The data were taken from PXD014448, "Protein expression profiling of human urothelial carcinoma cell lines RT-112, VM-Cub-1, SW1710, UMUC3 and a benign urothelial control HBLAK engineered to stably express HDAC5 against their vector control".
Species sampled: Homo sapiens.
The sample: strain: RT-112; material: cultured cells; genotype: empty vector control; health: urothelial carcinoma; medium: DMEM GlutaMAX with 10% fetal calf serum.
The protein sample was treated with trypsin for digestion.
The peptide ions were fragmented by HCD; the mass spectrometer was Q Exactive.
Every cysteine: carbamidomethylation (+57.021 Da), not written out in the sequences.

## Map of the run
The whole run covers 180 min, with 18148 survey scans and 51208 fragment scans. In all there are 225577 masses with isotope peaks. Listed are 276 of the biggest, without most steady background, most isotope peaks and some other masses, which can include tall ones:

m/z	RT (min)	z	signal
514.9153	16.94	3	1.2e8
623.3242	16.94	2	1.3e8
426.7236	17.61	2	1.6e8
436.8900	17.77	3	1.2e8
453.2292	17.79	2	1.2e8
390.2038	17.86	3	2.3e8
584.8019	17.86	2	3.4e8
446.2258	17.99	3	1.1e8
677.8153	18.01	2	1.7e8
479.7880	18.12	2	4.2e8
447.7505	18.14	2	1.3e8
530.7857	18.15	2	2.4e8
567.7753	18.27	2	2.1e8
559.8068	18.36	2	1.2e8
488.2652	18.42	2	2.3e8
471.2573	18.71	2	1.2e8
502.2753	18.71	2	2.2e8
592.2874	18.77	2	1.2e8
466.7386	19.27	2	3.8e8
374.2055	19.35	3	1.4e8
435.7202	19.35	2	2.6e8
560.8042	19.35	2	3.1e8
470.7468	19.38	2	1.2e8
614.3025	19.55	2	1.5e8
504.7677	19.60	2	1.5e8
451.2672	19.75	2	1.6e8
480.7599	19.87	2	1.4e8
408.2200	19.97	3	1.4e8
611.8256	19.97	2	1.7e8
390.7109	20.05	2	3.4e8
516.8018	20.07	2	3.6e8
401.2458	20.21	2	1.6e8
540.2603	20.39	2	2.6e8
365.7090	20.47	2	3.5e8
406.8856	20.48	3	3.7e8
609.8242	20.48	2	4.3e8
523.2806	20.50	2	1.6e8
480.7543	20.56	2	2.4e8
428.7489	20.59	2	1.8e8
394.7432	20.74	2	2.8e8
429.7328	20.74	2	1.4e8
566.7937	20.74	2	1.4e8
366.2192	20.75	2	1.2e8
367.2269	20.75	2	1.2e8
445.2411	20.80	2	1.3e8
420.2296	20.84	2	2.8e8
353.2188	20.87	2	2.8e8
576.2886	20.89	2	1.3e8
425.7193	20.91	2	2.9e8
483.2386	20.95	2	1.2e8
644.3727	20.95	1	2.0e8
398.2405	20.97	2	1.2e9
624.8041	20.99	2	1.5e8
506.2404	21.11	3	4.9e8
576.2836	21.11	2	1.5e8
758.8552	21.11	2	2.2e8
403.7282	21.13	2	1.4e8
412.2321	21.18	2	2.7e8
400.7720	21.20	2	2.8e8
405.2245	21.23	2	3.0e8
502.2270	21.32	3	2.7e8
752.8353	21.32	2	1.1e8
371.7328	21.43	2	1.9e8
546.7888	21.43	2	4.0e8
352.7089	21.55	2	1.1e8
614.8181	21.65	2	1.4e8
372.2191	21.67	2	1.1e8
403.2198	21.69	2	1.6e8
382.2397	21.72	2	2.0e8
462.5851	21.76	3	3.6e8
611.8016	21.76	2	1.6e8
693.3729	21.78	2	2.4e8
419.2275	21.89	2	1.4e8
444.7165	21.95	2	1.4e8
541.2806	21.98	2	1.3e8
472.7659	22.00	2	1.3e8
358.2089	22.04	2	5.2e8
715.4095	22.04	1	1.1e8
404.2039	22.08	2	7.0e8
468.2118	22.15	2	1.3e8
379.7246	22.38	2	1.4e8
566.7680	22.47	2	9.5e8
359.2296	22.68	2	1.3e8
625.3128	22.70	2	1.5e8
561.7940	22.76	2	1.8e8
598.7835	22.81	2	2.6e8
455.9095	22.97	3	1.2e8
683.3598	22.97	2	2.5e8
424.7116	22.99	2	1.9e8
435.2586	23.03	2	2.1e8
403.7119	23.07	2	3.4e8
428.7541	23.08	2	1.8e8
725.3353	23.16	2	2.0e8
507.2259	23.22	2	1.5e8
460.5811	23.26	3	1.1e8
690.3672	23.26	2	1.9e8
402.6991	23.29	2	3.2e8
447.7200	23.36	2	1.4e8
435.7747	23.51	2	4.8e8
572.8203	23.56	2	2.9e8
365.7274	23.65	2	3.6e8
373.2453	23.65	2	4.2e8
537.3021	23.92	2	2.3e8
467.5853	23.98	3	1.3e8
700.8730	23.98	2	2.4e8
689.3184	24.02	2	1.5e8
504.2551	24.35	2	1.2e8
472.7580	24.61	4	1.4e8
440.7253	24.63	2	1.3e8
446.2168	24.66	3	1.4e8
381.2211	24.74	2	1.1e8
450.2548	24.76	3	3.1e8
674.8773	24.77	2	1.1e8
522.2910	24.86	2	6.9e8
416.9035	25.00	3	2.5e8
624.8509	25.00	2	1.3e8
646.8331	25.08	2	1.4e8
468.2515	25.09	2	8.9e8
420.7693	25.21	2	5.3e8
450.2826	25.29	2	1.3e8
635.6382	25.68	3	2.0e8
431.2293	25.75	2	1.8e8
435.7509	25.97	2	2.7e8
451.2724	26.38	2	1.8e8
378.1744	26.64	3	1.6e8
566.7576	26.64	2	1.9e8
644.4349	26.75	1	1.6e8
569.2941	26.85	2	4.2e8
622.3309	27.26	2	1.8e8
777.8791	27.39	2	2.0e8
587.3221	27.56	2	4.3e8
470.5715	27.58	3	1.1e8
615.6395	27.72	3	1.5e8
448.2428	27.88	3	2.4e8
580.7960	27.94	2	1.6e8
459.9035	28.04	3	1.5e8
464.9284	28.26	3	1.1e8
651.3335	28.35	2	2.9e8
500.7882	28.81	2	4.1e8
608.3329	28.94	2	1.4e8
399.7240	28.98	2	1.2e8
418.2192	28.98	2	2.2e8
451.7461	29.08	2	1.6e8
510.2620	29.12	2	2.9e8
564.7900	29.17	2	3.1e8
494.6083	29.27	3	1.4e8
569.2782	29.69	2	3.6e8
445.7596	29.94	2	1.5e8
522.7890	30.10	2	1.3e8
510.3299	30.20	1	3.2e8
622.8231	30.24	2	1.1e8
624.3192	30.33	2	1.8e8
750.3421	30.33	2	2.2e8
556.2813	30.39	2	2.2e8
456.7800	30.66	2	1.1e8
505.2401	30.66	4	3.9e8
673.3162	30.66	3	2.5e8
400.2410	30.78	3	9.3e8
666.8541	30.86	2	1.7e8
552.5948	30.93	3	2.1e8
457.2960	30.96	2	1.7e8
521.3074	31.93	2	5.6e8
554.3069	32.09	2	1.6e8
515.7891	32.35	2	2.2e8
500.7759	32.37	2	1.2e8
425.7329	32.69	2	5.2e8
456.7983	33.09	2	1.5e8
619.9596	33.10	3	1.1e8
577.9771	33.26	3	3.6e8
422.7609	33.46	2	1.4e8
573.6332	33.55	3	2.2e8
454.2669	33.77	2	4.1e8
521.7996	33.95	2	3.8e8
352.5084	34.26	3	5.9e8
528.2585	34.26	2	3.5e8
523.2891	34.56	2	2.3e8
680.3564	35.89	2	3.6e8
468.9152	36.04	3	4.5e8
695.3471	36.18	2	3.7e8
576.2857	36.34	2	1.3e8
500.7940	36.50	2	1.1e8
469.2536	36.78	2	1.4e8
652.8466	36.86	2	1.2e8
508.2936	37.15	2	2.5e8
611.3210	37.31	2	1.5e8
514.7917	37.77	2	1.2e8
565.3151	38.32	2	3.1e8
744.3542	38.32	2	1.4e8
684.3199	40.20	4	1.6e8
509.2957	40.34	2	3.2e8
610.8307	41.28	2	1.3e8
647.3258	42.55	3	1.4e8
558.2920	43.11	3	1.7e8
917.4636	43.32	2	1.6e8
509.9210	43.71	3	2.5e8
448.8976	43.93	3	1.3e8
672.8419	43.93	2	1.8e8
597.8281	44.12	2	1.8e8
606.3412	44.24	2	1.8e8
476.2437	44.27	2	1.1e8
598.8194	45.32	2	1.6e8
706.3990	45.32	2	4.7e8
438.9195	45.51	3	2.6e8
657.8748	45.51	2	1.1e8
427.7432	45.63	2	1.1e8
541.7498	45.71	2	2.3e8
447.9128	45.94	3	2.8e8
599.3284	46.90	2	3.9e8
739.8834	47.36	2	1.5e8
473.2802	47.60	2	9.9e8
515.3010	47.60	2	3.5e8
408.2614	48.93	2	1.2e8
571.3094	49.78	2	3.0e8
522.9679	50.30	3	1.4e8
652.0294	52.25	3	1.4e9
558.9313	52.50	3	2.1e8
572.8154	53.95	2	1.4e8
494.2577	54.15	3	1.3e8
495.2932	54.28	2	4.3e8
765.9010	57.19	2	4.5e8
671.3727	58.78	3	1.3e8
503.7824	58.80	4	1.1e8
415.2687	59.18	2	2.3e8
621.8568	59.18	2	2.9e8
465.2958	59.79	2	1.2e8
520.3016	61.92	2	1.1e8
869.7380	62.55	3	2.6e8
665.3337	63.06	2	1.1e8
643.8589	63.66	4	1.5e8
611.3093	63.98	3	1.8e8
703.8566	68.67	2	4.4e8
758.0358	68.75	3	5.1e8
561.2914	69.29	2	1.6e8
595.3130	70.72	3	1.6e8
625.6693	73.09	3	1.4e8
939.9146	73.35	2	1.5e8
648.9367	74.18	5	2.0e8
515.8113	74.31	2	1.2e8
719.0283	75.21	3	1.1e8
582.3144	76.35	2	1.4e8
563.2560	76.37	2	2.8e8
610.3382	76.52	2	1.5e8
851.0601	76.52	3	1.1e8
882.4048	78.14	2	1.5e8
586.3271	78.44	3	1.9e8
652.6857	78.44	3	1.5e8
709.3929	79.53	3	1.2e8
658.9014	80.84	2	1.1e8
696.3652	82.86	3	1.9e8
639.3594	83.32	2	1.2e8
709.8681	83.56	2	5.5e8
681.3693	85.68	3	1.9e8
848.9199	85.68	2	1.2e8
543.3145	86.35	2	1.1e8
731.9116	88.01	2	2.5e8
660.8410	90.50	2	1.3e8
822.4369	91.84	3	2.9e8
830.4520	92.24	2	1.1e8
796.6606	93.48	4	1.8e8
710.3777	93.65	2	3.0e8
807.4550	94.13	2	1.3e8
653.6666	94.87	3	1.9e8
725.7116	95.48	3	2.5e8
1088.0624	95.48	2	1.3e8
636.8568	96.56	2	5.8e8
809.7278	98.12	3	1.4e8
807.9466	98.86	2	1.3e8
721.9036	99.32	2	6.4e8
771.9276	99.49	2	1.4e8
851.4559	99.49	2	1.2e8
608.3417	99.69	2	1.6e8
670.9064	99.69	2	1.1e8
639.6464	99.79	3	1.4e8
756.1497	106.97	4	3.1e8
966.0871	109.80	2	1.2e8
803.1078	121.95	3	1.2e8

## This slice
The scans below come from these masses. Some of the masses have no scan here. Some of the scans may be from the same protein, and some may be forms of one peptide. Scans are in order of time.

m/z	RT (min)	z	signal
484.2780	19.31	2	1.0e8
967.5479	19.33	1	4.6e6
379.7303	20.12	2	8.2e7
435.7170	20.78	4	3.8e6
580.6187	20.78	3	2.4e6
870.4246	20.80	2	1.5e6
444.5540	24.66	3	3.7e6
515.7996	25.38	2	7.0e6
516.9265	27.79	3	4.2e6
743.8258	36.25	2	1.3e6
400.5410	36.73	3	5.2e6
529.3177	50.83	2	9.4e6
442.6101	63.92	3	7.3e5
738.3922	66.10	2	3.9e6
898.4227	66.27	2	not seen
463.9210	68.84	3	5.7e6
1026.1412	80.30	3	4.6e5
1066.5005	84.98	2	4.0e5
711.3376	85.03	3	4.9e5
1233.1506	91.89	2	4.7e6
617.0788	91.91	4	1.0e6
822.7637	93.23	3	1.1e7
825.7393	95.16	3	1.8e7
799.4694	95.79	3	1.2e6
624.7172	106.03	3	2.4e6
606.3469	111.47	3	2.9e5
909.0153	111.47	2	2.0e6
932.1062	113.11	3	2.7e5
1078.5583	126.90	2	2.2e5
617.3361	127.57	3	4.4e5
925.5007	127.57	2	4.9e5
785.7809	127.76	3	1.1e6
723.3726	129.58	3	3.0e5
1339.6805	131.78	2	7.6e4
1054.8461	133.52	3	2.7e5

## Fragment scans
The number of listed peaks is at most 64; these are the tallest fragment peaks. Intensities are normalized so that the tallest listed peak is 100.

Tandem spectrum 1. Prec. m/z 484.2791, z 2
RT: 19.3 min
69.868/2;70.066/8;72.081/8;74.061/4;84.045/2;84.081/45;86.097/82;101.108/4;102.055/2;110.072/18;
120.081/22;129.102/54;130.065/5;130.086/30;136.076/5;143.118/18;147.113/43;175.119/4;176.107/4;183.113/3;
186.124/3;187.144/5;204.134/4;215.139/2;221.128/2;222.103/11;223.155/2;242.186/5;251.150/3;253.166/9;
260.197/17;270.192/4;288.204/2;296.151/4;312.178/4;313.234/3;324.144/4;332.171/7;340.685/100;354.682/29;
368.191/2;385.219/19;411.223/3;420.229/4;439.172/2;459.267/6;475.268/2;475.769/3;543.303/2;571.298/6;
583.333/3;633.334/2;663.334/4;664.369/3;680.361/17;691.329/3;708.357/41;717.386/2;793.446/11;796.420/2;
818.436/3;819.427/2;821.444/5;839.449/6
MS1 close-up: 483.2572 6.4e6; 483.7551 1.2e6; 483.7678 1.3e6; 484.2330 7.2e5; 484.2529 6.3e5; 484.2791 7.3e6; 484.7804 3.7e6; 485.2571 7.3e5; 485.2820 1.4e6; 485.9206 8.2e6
Explained peaks: 147.113 y1, 260.197 y2, 583.333 y4, 270.192 b2, 385.219 b3, 571.298 b4, 708.357 b5, 354.682 b5^2, 821.444 b6, 411.223 b6^2, 129.102 y1-H2O, 130.086 y1-NH3, 242.186 y2-H2O, 253.166 b2-NH3, 368.191 b3-NH3, 691.329 b5-NH3, 543.303 a4, 680.361 a5, 793.446 a6, 475.268 p-H2O^2, 475.769 p-NH3^2, 223.155 int(HL-CO), 251.150 int(HL), 296.151 int(WH-CO), 324.144 int(WH), 439.172 int(DWH), 84.081 K-NH3 immonium, 86.097 L/I immonium, 101.108 K immonium, 110.072 H immonium
Potential peptides:
1) IRDWHLK: 0.98
Source protein: Keratin, type I cytoskeletal 13 (KRT13, P13646) (or a close relative), a common contaminant

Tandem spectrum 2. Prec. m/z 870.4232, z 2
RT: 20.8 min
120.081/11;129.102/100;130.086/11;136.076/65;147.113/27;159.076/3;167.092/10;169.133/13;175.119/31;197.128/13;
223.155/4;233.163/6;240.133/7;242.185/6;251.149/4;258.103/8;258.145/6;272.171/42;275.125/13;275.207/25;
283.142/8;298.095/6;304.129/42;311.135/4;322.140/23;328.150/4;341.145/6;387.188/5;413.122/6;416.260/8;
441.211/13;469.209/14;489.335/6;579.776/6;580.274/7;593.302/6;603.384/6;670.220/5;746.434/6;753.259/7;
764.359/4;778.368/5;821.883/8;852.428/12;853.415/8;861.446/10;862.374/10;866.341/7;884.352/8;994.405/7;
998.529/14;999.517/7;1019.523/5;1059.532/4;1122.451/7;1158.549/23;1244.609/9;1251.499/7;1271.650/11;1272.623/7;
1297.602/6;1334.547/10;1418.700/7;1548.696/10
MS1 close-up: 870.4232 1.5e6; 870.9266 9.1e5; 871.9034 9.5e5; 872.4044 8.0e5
Explained peaks: 147.113 y1, 275.207 y2, 489.335 y4, 746.434 y6, 998.529 y8, 1158.549 y9, 579.776 y9^2, 1271.650 y10, 1418.700 y11, 159.076 b2, 322.140 b3, 469.209 b4, 994.405 b8, 1122.451 b9, 1251.499 b10, 129.102 y1-H2O, 130.086 y1-NH3, 304.129 b3-H2O, 1334.547 b11-H2O, 441.211 a4, 242.185 int(IK), 283.142 int(YF-CO), 298.095 int(CH), 311.135 int(YF), 413.122 int(CHD), 120.081 F immonium, 136.076 Y immonium, 580.274 y9^2 isotope
Potential peptides:
1) ASYFICHDQETIKK: 0.99
Source protein: Phosphopentomutase (PGM2, Q96G03)

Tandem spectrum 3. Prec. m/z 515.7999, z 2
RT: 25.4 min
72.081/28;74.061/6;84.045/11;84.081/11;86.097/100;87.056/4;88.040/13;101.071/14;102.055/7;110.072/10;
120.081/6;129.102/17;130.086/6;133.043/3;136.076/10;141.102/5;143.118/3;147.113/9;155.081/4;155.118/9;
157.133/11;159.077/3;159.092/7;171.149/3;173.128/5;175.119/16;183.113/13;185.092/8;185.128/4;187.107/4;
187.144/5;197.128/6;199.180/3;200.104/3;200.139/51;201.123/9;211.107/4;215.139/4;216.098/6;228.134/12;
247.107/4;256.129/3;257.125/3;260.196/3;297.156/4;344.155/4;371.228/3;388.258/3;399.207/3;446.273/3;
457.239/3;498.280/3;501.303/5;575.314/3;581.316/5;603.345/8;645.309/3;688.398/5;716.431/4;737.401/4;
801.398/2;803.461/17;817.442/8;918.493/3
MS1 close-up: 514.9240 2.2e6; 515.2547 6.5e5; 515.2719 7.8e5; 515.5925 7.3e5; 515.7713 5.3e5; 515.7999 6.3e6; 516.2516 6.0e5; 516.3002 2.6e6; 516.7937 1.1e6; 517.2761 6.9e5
Explained peaks: 147.113 y1, 260.196 y2, 388.258 y3, 603.345 y5, 716.431 y6, 803.461 y7, 228.134 b2, 129.102 y1-H2O, 130.086 y1-NH3, 371.228 y3-NH3, 211.107 b2-NH3, 297.156 b3-H2O, 87.056 a1, 200.139 a2, 173.128 int(LS-CO), 183.113 int(LS-H2O), 201.123 int(LS), 216.098 int(SQ), 257.125 int(QQ), 344.155 int(SQQ), 457.239 int(LSQQ), 84.045 Q-NH3 immonium, 84.081 K-NH3 immonium, 86.097 L/I immonium, 101.071 Q immonium
Potential peptides:
1) NLSLSQQLK: 0.95
Source protein: Phosphopentomutase (PGM2, Q96G03)

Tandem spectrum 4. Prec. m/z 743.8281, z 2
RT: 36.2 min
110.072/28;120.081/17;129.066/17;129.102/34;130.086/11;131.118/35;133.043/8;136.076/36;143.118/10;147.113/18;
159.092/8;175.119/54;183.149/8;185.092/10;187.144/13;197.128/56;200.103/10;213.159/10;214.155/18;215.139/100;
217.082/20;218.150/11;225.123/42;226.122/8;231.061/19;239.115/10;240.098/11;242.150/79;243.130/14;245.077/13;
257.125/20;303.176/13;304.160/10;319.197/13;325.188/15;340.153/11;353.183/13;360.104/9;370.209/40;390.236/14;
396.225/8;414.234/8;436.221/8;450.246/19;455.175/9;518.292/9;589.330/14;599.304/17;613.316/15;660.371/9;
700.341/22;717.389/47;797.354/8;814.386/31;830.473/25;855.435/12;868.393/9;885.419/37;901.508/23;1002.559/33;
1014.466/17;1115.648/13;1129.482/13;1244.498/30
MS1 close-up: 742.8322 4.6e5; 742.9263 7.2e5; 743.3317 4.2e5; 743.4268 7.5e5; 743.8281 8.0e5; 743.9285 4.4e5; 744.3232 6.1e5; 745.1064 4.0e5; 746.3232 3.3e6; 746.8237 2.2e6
Explained peaks: 175.119 y1, 303.176 y2, 450.246 y3, 613.316 y4, 700.341 y5, 814.386 y6, 885.419 y7, 1014.466 y8, 1129.482 y9, 1244.498 y10, 243.130 b2, 797.354 y6-NH3, 868.393 y7-NH3, 225.123 b2-H2O, 340.153 b3-H2O, 455.175 b4-H2O, 215.139 a2, 360.104 int(DDE), 120.081 F immonium, 136.076 Y immonium
Potential peptides:
1) EIDDEANSYFQR: 0.99
Source protein: CCR4-NOT transcription complex subunit 1 (CNOT1, A5YKK6)
Another precursor seems to contribute: IQQLTALGAAQATAK (2+, m/z 742.93): 147.113 y1, 218.150 y2, 242.150 b2, 319.197 y3, 370.209 b3, 390.236 y4, 518.292 y5, 589.330 y6, 660.371 y7, 717.389 y8, 830.473 y9, 901.508 y10, 1002.559 y11, 1115.648 y12

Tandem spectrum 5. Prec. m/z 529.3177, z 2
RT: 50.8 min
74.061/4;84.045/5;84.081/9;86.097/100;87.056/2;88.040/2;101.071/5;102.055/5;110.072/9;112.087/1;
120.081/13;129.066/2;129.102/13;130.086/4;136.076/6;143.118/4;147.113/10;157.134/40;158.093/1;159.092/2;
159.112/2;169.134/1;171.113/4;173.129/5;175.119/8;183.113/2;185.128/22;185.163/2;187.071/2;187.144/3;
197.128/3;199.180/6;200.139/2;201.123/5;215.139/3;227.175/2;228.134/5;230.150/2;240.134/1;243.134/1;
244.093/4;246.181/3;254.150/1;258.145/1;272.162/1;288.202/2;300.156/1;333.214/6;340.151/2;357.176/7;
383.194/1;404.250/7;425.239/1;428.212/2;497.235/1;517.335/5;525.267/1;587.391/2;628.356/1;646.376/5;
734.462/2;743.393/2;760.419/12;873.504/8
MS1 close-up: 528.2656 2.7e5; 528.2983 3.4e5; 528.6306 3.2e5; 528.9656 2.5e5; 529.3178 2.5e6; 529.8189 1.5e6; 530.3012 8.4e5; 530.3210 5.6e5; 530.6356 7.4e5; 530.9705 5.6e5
Explained peaks: 147.113 y1, 246.181 y2, 333.214 y3, 404.250 y4, 517.335 y5, 646.376 y6, 760.419 y7, 873.504 y8, 185.128 b2, 129.102 y1-H2O, 130.086 y1-NH3, 743.393 y7-NH3, 157.134 a2, 199.180 int(LL-CO), 200.139 int(LN-CO), 215.139 int(EL-CO), 227.175 int(LL), 228.134 int(LN), 240.134 int(ASV-H2O), 243.134 int(EL), 244.093 int(NE), 254.150 int(LAS-H2O), 258.145 int(ASV), 272.162 int(LAS), 357.176 int(LNE), 428.212 int(NELA), 84.045 E-H2O immonium, 84.081 K-NH3 immonium, 86.097 L/I immonium, 87.056 N immonium, 102.055 E immonium
Potential peptides:
1) ALLNELASVK: 0.99
Source protein: Prominin-2 (PROM2, Q8N271)

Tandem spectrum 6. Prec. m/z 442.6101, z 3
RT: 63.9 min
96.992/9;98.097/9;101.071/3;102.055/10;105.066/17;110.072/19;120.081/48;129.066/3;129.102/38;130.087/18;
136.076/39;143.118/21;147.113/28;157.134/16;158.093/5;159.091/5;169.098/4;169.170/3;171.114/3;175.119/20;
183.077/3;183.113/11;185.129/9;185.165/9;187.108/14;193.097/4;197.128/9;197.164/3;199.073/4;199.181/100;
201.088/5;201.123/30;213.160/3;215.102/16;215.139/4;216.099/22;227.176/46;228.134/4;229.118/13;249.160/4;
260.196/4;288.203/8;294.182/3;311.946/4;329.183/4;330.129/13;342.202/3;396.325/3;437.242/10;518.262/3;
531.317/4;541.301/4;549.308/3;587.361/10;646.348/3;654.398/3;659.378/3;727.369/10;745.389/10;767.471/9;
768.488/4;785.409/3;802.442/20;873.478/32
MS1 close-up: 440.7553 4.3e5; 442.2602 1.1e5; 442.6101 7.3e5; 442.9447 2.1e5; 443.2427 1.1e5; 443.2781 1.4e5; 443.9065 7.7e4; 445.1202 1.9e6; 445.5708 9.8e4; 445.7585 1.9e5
Explained peaks: 147.113 y1, 646.348 y5, 802.442 y7, 873.478 y8, 437.242 y8^2, 227.176 b2, 129.102 y1-H2O, 130.087 y1-NH3, 785.409 y7-NH3, 199.181 a2, 228.134 int(AGV)
Potential peptides:
1) LLLLAGVDRLDK: 0.99
Source protein: Protein phosphatase methylesterase 1 (PPME1, Q9Y570)

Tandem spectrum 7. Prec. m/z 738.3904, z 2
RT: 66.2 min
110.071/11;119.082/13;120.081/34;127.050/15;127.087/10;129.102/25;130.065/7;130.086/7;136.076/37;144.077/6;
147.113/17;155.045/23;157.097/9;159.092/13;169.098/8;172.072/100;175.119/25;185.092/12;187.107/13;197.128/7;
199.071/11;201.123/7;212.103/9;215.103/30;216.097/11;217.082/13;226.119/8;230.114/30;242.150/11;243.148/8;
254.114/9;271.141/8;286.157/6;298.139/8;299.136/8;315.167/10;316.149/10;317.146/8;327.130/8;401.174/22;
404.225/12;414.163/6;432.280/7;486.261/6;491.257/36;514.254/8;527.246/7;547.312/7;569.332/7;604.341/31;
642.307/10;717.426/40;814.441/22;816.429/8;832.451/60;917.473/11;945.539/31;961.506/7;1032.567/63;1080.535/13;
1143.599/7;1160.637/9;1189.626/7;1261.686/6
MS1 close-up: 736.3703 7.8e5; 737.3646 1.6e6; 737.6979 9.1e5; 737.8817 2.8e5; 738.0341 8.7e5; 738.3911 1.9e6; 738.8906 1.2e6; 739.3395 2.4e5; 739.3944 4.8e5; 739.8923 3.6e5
Explained peaks: 175.119 y1, 404.225 y4, 491.257 y5, 604.341 y6, 717.426 y7, 832.451 y8, 945.539 y9, 1032.567 y10, 1160.637 y11, 1261.686 y12, 215.103 b2, 316.149 b3, 814.441 y8-H2O, 1143.599 y11-NH3, 298.139 b3-H2O, 187.107 a2, 212.103 int(SAA-H2O), 230.114 int(SAA), 299.136 int(TQS-H2O), 317.146 int(TQS)
Potential peptides:
1) VDTQSLDLLSSAAR: 0.99
Source protein: Prominin-2 (PROM2, Q8N271)

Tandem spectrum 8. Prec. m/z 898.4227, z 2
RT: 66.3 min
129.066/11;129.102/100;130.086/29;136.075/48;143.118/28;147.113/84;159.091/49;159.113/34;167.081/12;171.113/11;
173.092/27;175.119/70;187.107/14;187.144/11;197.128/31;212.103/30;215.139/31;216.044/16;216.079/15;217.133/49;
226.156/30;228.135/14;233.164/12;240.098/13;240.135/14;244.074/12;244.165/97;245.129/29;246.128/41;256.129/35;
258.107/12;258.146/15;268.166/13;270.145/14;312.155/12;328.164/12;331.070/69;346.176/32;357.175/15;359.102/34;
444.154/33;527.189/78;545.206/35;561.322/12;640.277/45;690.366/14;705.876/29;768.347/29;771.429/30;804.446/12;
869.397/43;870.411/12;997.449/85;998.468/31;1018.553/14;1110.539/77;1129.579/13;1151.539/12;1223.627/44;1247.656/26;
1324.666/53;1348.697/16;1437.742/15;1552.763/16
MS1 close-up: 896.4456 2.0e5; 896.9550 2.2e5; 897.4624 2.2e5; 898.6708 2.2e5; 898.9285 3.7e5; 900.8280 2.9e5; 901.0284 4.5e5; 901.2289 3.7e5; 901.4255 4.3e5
Explained peaks: 175.119 y1, 768.347 y6, 869.397 y7, 997.449 y8, 1110.539 y9, 1223.627 y10, 1324.666 y11, 1437.742 y12, 359.102 b3, 244.074 b2-H2O, 312.155 int(D(-h2o)LT)
Potential peptides:
1) M(ox)ND(-h2o)LTIIQTTQGFCR: 0.55
Source protein: Phosphopentomutase (PGM2, Q96G03), if the peptide is right

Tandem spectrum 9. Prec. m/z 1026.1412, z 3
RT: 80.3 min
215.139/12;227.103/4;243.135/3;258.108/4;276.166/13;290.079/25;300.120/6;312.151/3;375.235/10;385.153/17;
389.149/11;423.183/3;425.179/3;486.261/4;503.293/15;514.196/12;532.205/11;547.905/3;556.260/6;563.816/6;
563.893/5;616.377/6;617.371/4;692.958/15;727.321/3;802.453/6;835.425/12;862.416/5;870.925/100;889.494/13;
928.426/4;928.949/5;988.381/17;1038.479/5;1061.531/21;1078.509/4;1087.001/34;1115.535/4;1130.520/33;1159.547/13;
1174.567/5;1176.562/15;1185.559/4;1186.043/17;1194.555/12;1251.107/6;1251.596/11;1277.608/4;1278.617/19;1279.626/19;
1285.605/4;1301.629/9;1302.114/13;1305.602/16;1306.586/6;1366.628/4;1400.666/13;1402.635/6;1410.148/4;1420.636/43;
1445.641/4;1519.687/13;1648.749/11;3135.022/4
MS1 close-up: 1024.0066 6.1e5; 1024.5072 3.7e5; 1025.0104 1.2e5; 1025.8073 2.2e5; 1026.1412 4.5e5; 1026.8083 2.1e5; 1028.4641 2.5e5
Explained peaks: 1174.567 y9, 1400.666 y11, 870.925 y14^2, 928.426 y15^2, 1038.479 y17^2, 1087.001 y18^2, 1130.520 y19^2, 1251.596 y21^2, 1302.114 y22^2, 1366.628 y23^2, 1410.148 y24^2, 1445.641 y25^2, 258.108 b3, 1285.605 y10-H2O, 862.416 y14-NH3^2, 1078.509 y18-NH3^2, 1186.043 y20-H2O^2, 300.120 int(DPS)
Potential peptides:
1) GEASETLQ(deam)SPGYDPSRPESFFQQSFQR: 0.30
2) GEASETLQSPGYDPSRPESFFQQSFQR selected as M+1: 0.30
Source protein: Membrane-associated tyrosine- and threonine-specific cdc2-inhibitory kinase (PKMYT1, Q99640), if the peptide is right

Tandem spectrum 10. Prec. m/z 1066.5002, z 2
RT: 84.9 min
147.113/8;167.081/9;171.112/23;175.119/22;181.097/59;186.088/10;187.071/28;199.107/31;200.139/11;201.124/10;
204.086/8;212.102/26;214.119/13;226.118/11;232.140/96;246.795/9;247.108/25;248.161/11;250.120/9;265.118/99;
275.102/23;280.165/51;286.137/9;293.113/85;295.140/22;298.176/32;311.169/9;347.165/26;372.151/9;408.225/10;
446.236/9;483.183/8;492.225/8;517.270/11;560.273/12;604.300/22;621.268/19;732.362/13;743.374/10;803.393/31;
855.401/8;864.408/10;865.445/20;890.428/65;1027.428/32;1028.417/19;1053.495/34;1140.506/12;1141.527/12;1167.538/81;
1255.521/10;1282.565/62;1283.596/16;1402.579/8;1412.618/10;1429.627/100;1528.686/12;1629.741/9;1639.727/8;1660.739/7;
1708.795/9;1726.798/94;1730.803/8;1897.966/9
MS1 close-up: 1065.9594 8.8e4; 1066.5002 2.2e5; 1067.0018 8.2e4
Explained peaks: 175.119 y1, 232.140 y2, 347.165 y3, 446.236 y4, 517.270 y5, 732.362 y7, 803.393 y8, 890.428 y9, 1053.495 y10, 1167.538 y11, 1282.565 y12, 1429.627 y13, 1629.741 y15, 1726.798 y16, 293.113 b2, 604.300 b5, 1528.686 b13, 1412.618 y13-NH3, 1708.795 y16-H2O, 855.401 y16-NH3^2, 275.102 b2-H2O, 265.118 a2, 171.112 int(AV), 181.097 int(PT-H2O), 199.107 int(PT), 201.124 int(TV), 280.165 int(PTV-H2O), 286.137 int(AVD), 298.176 int(PTV), 560.273 int(PTVFD)
Potential peptides:
1) EYIPTVFDNYSAQSAVDGR: 0.99
Source protein: Rho-related GTP-binding protein RhoG (RHOG, P84095)

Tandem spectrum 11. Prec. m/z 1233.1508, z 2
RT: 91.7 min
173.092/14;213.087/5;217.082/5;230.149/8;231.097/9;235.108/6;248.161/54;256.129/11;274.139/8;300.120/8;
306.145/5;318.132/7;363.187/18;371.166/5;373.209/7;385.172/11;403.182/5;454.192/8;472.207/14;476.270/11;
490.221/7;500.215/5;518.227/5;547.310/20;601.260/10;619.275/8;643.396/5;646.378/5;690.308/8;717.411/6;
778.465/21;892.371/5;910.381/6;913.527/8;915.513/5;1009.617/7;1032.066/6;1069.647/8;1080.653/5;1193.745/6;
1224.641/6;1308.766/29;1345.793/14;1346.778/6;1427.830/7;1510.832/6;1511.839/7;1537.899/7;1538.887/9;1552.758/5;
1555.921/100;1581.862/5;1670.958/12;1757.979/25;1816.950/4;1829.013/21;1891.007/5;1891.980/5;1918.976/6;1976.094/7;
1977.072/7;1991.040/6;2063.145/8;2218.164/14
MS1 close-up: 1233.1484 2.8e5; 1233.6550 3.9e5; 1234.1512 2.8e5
Explained peaks: 248.161 y2, 363.187 y3, 476.270 y4, 547.310 y5, 646.378 y6, 717.411 y7, 913.527 y9, 1069.647 y10, 1345.793 y12, 1555.921 y14, 778.465 y14^2, 1670.958 y15, 1757.979 y16, 1829.013 y17, 1976.094 y18, 2063.145 y19, 1032.066 y19^2, 173.092 b2, 274.139 b3, 403.182 b4, 490.221 b5, 910.381 b9, 1552.758 b14, 1918.976 b18, 2218.164 b21, 230.149 y2-H2O, 1537.899 y14-H2O, 1538.887 y14-NH3, 256.129 b3-H2O, 385.172 b4-H2O, 472.207 b5-H2O, 619.275 b6-H2O, 690.308 b7-H2O, 892.371 b9-H2O, 1891.007 a18, 1224.641 p-NH3^2, 213.087 int(DP), 217.082 int(ES), 231.097 int(TE), 235.108 int(SF), 300.120 int(SDP), 306.145 int(SFA), 318.132 int(TES), 643.396 int(PILYR)
Potential peptides:
1) TATESFASDPILYRPVAVALDTK: 0.99
Source protein: Pyruvate kinase PKM (PKM, P14618)

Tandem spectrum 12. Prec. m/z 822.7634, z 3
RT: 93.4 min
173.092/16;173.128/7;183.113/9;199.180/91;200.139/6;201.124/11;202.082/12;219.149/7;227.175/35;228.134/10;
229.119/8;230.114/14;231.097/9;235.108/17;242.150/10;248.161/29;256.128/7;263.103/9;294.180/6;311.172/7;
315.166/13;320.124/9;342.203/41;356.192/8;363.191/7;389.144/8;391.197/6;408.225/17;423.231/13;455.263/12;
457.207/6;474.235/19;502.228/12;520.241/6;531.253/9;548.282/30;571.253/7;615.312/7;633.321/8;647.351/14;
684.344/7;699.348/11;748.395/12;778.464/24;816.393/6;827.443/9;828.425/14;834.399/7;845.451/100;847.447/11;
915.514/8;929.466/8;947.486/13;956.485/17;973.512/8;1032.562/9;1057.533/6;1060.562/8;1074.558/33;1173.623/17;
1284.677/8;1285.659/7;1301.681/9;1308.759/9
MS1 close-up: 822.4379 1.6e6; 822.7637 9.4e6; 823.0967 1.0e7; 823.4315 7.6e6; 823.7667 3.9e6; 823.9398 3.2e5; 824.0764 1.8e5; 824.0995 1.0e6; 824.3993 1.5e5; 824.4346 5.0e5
Explained peaks: none made
Potential peptides: unknown

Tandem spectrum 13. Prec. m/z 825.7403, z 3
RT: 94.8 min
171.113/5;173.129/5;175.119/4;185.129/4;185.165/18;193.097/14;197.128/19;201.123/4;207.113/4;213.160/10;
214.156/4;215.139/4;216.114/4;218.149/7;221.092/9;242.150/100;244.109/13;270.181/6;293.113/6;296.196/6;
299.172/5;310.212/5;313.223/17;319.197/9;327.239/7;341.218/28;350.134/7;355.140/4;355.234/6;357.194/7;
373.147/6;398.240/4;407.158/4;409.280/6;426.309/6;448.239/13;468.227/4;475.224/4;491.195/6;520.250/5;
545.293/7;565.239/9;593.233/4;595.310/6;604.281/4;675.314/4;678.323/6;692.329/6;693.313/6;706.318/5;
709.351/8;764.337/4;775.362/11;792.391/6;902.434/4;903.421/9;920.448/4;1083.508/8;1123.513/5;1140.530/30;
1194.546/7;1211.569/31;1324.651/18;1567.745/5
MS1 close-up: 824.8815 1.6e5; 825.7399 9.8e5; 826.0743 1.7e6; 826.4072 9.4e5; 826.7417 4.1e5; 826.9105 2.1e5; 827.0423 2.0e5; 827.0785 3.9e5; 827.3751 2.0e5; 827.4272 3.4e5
Explained peaks: none made
Potential peptides: unknown

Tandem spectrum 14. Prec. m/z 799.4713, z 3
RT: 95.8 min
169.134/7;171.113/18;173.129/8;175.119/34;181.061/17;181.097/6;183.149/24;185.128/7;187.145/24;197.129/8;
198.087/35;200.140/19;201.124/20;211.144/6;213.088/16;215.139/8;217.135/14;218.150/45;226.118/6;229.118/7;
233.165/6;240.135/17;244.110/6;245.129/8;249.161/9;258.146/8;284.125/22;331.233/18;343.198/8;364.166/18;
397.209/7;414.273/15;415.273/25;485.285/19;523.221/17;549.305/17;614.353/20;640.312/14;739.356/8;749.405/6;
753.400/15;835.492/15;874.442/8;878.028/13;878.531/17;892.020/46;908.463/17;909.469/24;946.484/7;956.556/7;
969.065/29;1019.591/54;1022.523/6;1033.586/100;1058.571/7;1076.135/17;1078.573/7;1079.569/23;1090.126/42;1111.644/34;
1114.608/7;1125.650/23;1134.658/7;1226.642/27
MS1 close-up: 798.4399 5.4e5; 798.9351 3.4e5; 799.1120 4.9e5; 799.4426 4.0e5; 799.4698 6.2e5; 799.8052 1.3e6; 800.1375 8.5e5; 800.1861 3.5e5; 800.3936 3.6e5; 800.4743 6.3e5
Explained peaks: 218.150 y2, 331.233 y3, 614.353 y6, 835.492 b15^2, 892.020 b16^2, 969.065 b18^2, 1033.586 b19^2, 1090.126 b20^2, 1125.650 b21^2, 200.140 y2-H2O, 201.124 y2-NH3, 284.125 int(PGE), 343.198 int(IQT), 397.209 int(LPGE)
Potential peptides:
1) STITSREIQTAVRLLLPGELAK: 0.65

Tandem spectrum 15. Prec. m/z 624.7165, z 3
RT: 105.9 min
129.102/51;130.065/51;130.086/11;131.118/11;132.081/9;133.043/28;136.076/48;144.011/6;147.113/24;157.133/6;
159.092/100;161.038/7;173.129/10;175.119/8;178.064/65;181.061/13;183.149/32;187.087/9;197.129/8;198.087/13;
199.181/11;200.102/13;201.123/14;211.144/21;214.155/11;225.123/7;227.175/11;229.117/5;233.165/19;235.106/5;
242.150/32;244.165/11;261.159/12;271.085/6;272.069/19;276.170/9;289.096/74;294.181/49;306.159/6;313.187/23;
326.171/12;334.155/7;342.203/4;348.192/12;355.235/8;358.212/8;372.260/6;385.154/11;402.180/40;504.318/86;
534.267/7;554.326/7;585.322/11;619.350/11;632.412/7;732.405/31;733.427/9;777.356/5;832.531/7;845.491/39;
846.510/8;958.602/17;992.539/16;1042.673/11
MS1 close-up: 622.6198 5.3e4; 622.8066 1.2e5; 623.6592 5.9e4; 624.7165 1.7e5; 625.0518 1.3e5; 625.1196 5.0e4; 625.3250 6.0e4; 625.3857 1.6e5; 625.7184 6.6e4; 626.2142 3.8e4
Explained peaks: 147.113 y1, 244.165 y2, 372.260 y3, 632.412 y5, 832.531 y7, 1042.673 y9, 242.150 b2, 355.235 b3, 554.326 b5, 129.102 y1-H2O, 130.086 y1-NH3, 225.123 b2-NH3, 214.155 a2, 136.076 Y immonium
Potential peptides:
1) LQIAQLYPISIFIKPK: 0.99
Source protein: Disks large homolog 1 (DLG1, Q12959)

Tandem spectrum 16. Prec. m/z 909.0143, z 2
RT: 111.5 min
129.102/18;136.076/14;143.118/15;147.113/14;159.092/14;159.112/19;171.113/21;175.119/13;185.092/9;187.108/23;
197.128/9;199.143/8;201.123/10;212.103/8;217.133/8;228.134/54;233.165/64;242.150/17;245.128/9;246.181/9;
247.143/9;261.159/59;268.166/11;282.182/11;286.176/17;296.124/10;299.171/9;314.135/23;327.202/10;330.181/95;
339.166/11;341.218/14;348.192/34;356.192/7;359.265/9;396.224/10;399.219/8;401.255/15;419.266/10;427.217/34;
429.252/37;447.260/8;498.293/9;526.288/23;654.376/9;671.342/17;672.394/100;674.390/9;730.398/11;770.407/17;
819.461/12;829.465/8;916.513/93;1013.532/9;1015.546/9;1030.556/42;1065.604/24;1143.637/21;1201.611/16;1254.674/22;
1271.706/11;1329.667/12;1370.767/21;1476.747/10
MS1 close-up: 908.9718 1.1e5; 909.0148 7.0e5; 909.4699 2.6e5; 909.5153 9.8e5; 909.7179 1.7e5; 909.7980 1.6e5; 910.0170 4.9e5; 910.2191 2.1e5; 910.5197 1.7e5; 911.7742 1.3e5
Explained peaks: 147.113 y1, 246.181 y2, 359.265 y3, 672.394 y6, 819.461 y7, 916.513 y8, 1030.556 y9, 1143.637 y10, 1271.706 y11, 1370.767 y12, 261.159 b2, 348.192 b3, 447.260 b4, 674.390 b6, 129.102 y1-H2O, 654.376 y6-H2O, 1013.532 y9-NH3, 1254.674 y11-NH3, 330.181 b3-H2O, 429.252 b4-H2O, 233.165 a2, 419.266 a4, 159.112 int(SV-CO), 185.092 int(PS), 187.108 int(SV), 199.143 int(VV), 201.123 int(LS), 212.103 int(NP), 217.133 int(PF-CO), 228.134 int(VQ), 242.150 int(QL), 245.128 int(PF), 268.166 int(SVV-H2O), 286.176 int(SVV), 296.124 int(PSE-H2O), 314.135 int(PSE), 327.202 int(VVQ), 341.218 int(VQL), 356.192 int(QLN), 427.217 int(PSEL), 526.288 int(PSELV), 671.342 int(PFPSEL)
Potential peptides:
1) FLSVVQLNPFPSELVK: 0.99
Source protein: Prominin-2 (PROM2, Q8N271)

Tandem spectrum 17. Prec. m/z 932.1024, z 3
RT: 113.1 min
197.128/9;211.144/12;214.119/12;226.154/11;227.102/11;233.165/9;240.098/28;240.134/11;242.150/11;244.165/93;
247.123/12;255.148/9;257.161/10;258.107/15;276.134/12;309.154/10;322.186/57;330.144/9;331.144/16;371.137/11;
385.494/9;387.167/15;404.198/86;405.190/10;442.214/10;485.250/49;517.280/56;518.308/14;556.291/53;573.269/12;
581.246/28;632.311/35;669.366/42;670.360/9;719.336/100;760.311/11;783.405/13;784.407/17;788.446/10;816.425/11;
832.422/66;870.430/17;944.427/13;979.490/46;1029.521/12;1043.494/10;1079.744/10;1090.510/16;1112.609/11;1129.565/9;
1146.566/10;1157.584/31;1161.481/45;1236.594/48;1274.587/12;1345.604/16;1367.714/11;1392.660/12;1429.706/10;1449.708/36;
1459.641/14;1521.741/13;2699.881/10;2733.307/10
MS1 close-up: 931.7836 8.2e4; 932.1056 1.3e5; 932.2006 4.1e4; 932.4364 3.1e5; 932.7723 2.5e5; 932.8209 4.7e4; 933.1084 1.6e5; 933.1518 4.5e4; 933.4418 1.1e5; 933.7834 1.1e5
Explained peaks: 244.165 y2, 404.198 y3, 517.280 y4, 632.311 y5, 719.336 y6, 832.422 y7, 979.490 y8, 1236.594 y10, 1392.660 y12, 1449.708 y13, 322.186 b3, 485.250 b4, 556.291 b5, 669.366 b6, 784.407 b7, 944.427 b8, 1161.481 b10, 581.246 b10^2, 1274.587 b11, 1345.604 b12, 1459.641 b14, 226.154 y2-H2O, 387.167 y3-NH3, 1090.510 y9-NH3, 214.119 int(GGV), 240.098 int(EQ-H2O), 242.150 int(GLA), 258.107 int(EQ), 276.134 int(QF), 331.144 int(CGL)
Potential peptides:
1) AIHYALN(deam)CCGLAGGVEQFISDICPK: 0.98
Source protein: CD9 antigen (CD9, P21926)

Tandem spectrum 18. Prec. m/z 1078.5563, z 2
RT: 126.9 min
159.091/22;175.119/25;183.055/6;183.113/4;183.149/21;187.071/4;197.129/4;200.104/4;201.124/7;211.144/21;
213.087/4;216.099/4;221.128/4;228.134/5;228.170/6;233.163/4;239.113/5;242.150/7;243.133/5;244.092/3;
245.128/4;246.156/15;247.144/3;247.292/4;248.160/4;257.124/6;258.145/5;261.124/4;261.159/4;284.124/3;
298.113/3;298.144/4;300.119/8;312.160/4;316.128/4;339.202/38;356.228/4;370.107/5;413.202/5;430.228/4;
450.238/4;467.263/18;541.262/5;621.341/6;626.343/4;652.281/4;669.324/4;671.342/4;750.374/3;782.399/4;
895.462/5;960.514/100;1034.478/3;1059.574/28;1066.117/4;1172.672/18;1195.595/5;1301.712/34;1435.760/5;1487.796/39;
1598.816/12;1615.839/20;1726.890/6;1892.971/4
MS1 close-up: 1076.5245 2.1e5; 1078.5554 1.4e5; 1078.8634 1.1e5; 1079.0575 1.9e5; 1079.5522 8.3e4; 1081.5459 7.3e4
Explained peaks: 175.119 y1, 246.156 y2, 621.341 y5, 750.374 y6, 960.514 y8, 1059.574 y9, 1172.672 y10, 1301.712 y11, 1487.796 y12, 1615.839 y13, 300.119 b3, 413.202 b4, 541.262 b5, 669.324 b6, 1598.816 y13-NH3, 1726.890 y14-NH3, 652.281 b6-NH3, 1892.971 b16-H2O, 183.149 int(PL-CO), 197.129 int(VP), 211.144 int(PL), 213.087 int(DP), 242.150 int(LQ), 243.133 int(EL), 247.144 int(VF), 257.124 int(QQ), 316.128 int(WE), 339.202 int(PLQ), 467.263 int(PLQQ), 159.091 W immonium
Potential peptides:
1) SDPLQQWELVPIEVFEAR: 0.99
Source protein: Myotubularin-related protein 5 (SBF1, O95248)

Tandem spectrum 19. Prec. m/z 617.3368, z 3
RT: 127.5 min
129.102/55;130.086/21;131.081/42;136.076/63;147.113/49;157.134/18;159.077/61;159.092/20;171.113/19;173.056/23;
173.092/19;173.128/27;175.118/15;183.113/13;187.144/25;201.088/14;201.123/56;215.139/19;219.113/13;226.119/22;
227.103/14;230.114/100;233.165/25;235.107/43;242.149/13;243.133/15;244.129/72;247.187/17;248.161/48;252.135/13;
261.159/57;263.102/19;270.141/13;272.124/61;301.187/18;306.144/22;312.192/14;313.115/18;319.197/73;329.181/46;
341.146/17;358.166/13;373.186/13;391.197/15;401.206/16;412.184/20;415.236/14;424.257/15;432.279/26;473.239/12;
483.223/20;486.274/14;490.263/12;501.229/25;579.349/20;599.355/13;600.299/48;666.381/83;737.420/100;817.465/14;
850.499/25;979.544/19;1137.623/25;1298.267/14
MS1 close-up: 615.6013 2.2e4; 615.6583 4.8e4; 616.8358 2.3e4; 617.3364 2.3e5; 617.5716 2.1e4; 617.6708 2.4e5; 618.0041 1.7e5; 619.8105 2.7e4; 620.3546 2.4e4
Explained peaks: 147.113 y1, 248.161 y2, 319.197 y3, 432.279 y4, 579.349 y5, 666.381 y6, 737.420 y7, 850.499 y8, 979.544 y9, 1137.623 y11, 173.056 b2, 272.124 b3, 501.229 b6, 600.299 b7, 129.102 y1-H2O, 130.086 y1-NH3, 301.187 y3-H2O, 341.146 b4-H2O, 412.184 b5-H2O, 483.223 b6-H2O, 244.129 a3, 131.081 int(SA-CO), 159.077 int(SA), 171.113 int(AV), 173.092 int(AT), 173.128 int(IS-CO), 183.113 int(IS-H2O), 201.088 int(AE), 201.123 int(IS), 215.139 int(EL-CO), 230.114 int(SAA), 233.165 int(FL-CO), 235.107 int(SF), 242.149 int(AAV), 243.133 int(EL), 261.159 int(FL), 306.144 int(ASF), 329.181 int(VSAA)
Potential peptides:
1) DGVSAAVISAELASFLATK: 0.99
Source protein: Phosphopentomutase (PGM2, Q96G03)

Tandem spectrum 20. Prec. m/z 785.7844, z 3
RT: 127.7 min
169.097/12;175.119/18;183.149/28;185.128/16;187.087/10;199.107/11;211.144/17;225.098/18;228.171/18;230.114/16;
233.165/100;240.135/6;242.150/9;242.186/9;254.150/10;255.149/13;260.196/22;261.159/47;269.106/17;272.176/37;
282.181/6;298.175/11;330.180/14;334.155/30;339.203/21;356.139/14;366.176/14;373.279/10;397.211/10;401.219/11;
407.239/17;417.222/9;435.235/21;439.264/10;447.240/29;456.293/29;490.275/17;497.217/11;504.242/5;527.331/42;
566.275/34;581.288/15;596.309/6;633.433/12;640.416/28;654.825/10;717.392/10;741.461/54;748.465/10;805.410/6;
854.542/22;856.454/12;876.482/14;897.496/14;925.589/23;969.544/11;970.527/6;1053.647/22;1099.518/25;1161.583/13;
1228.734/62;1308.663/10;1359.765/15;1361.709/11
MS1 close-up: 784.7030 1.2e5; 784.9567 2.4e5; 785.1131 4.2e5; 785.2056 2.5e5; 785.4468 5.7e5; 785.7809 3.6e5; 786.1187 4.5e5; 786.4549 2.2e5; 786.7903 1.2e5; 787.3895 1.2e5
Explained peaks: 175.119 y1, 456.293 y4, 527.331 y5, 640.416 y6, 741.461 y7, 854.542 y8, 925.589 y9, 1053.647 y10, 185.128 b2, 439.264 y4-NH3, 254.150 b3-H2O, 401.219 b4-H2O, 240.135 int(APA), 282.181 int(LAP), 339.203 int(PIQ)
Potential peptides:
1) ALSFLGFSAPTPIQALTLAPAIR: 0.90
Source protein: ATP-dependent RNA helicase DDX24 (DDX24, Q9GZR7)

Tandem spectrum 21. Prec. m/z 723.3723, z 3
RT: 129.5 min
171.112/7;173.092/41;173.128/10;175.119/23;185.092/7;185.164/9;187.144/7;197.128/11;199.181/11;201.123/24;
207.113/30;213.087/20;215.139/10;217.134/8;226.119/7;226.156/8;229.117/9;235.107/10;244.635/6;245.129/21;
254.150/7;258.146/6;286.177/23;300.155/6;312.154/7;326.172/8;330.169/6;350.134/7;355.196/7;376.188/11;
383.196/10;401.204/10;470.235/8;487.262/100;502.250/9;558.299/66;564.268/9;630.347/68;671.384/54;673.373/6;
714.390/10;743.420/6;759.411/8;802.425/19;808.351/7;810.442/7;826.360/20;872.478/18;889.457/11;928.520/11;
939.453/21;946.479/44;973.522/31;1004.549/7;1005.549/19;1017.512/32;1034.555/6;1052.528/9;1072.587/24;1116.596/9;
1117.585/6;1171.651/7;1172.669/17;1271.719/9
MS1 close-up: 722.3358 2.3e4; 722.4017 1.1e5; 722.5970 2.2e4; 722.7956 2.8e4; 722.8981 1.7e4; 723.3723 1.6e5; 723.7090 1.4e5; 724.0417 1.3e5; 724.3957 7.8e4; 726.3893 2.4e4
Explained peaks: 175.119 y1, 487.262 y5, 558.299 y6, 671.384 y7, 802.425 y8, 889.457 y9, 946.479 y10, 1017.512 y11, 235.107 b2, 350.134 b3, 564.268 b5, 826.360 b7, 939.453 b8, 1052.528 b9, 470.235 y5-NH3, 808.351 b7-H2O, 207.113 a2, 171.112 int(VA), 187.144 int(TL-CO), 197.128 int(TL-H2O), 201.123 int(DI-CO), 215.139 int(TL), 226.119 int(APG), 229.117 int(DI), 312.154 int(DTL-H2O), 330.169 int(DTL), 376.188 int(LFD), 401.204 int(ADTL)
Potential peptides:
1) YADTLFDILVAGSMLAPGGTR: 0.99
Source protein: eIF5-mimic protein 1 (BZW2, Q9Y6E2)

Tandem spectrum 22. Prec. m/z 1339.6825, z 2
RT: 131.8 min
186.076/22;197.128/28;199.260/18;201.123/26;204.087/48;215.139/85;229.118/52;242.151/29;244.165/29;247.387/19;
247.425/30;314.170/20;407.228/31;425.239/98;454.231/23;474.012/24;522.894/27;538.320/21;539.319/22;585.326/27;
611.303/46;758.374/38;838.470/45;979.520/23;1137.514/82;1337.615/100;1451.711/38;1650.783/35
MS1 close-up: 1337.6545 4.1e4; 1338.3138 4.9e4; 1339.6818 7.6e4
Explained peaks: 611.303 y5, 758.374 y6, 1137.514 y9, 1337.615 y11, 1650.783 y14, 229.118 b2, 425.239 b4-H2O, 538.320 b5-H2O, 201.123 a2, 197.128 int(LT-H2O), 215.139 int(LT), 242.151 int(LQ), 314.170 int(LEA), 539.319 b5-H2O isotope
Potential peptides:
1) EVLTLQETLEALSLSEYFSTFEK selected as M+1: 0.90
Source protein: SEC23-interacting protein (SEC23IP, Q9Y6Y8)

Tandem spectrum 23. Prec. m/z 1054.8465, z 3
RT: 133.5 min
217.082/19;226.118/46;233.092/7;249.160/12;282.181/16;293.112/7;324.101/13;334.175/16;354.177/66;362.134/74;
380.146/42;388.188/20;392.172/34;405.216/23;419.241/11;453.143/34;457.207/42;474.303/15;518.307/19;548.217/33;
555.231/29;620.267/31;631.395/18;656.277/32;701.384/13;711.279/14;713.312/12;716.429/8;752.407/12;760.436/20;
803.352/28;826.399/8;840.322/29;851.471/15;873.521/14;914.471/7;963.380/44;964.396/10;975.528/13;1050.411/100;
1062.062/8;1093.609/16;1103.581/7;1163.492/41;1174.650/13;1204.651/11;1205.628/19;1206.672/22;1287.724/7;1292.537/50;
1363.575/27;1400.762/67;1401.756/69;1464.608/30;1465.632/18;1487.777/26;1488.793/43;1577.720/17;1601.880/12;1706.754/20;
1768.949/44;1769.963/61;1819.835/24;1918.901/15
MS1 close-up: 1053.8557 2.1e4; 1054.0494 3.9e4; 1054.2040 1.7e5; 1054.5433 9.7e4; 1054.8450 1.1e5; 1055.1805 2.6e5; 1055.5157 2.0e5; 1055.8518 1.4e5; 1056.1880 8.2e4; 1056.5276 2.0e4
Explained peaks: 392.172 y3, 555.231 y4, 656.277 y5, 803.352 y6, 963.380 y7, 1050.411 y8, 1163.492 y9, 1292.537 y10, 1363.575 y11, 1464.608 y12, 1577.720 y13, 1706.754 y14, 1819.835 y15, 1918.901 y16, 217.082 b2, 380.146 b3, 713.312 b6, 826.399 b7, 362.134 b3-H2O, 282.181 int(PLA), 334.175 int(YIG), 419.241 int(PLAH), 518.307 int(PLAHV), 631.395 int(PLAHVL)
Potential peptides:
1) DTYIGYLPLAHVLELTAEISCFTYGCR: 0.99
Source protein: Long-chain-fatty-acid--CoA ligase 4 (ACSL4, O60488)

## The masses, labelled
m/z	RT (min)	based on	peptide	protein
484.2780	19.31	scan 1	IRDWHLK	KRT13 (or a close relative), a contaminant
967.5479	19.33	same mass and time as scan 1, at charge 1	IRDWHLK	KRT13 (or a close relative), a contaminant
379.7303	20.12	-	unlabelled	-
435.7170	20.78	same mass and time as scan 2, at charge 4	ASYFICHDQETIKK	PGM2
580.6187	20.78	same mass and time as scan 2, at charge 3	ASYFICHDQETIKK	PGM2
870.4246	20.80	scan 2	ASYFICHDQETIKK	PGM2
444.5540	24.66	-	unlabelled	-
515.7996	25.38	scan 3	NLSLSQQLK	PGM2
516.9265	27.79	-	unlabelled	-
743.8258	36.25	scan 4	EIDDEANSYFQR	CNOT1
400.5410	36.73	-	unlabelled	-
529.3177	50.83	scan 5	ALLNELASVK	PROM2
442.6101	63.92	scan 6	LLLLAGVDRLDK	PPME1
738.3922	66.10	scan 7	VDTQSLDLLSSAAR	PROM2
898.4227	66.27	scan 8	M(ox)ND(-h2o)LTIIQTTQGFCR (uncertain)	PGM2, if the peptide is right
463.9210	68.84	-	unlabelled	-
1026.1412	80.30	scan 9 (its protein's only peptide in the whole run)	GEASETLQ(deam)SPGYDPSRPESFFQQSFQR (only a guess)	PKMYT1, if the peptide is right (rests on one peptide)
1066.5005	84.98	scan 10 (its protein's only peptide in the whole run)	EYIPTVFDNYSAQSAVDGR	RHOG (rests on one peptide)
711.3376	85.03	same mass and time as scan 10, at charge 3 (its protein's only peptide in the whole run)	EYIPTVFDNYSAQSAVDGR	RHOG (rests on one peptide)
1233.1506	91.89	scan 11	TATESFASDPILYRPVAVALDTK	PKM
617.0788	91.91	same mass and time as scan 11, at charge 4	TATESFASDPILYRPVAVALDTK	PKM
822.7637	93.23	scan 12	unlabelled	-
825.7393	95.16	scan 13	unlabelled	-
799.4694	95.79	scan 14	STITSREIQTAVRLLLPGELAK (uncertain)	-
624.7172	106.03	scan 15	LQIAQLYPISIFIKPK	DLG1
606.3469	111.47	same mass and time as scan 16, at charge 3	FLSVVQLNPFPSELVK	PROM2
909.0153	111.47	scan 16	FLSVVQLNPFPSELVK	PROM2
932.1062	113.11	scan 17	AIHYALN(deam)CCGLAGGVEQFISDICPK	CD9
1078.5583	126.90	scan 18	SDPLQQWELVPIEVFEAR	SBF1
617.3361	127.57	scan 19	DGVSAAVISAELASFLATK	PGM2
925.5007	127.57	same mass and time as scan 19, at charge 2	DGVSAAVISAELASFLATK	PGM2
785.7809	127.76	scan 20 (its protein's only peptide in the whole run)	ALSFLGFSAPTPIQALTLAPAIR	DDX24 (rests on one peptide)
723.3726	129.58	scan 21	YADTLFDILVAGSMLAPGGTR	BZW2
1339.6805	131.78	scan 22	EVLTLQETLEALSLSEYFSTFEK selected as M+1	SEC23IP
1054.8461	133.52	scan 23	DTYIGYLPLAHVLELTAEISCFTYGCR	ACSL4

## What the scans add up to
- Scans 2, 3 and 19: 3 peptides of Phosphopentomutase (PGM2, Q96G03). These scans cover residues 439-466 and 479-492 of its 612 residues. Scan 8 may belong here too.
- Scans 5, 7 and 16: 3 peptides of Prominin-2 (PROM2, Q8N271). These scans cover residues 70-95 and 590-603 of its 834 residues.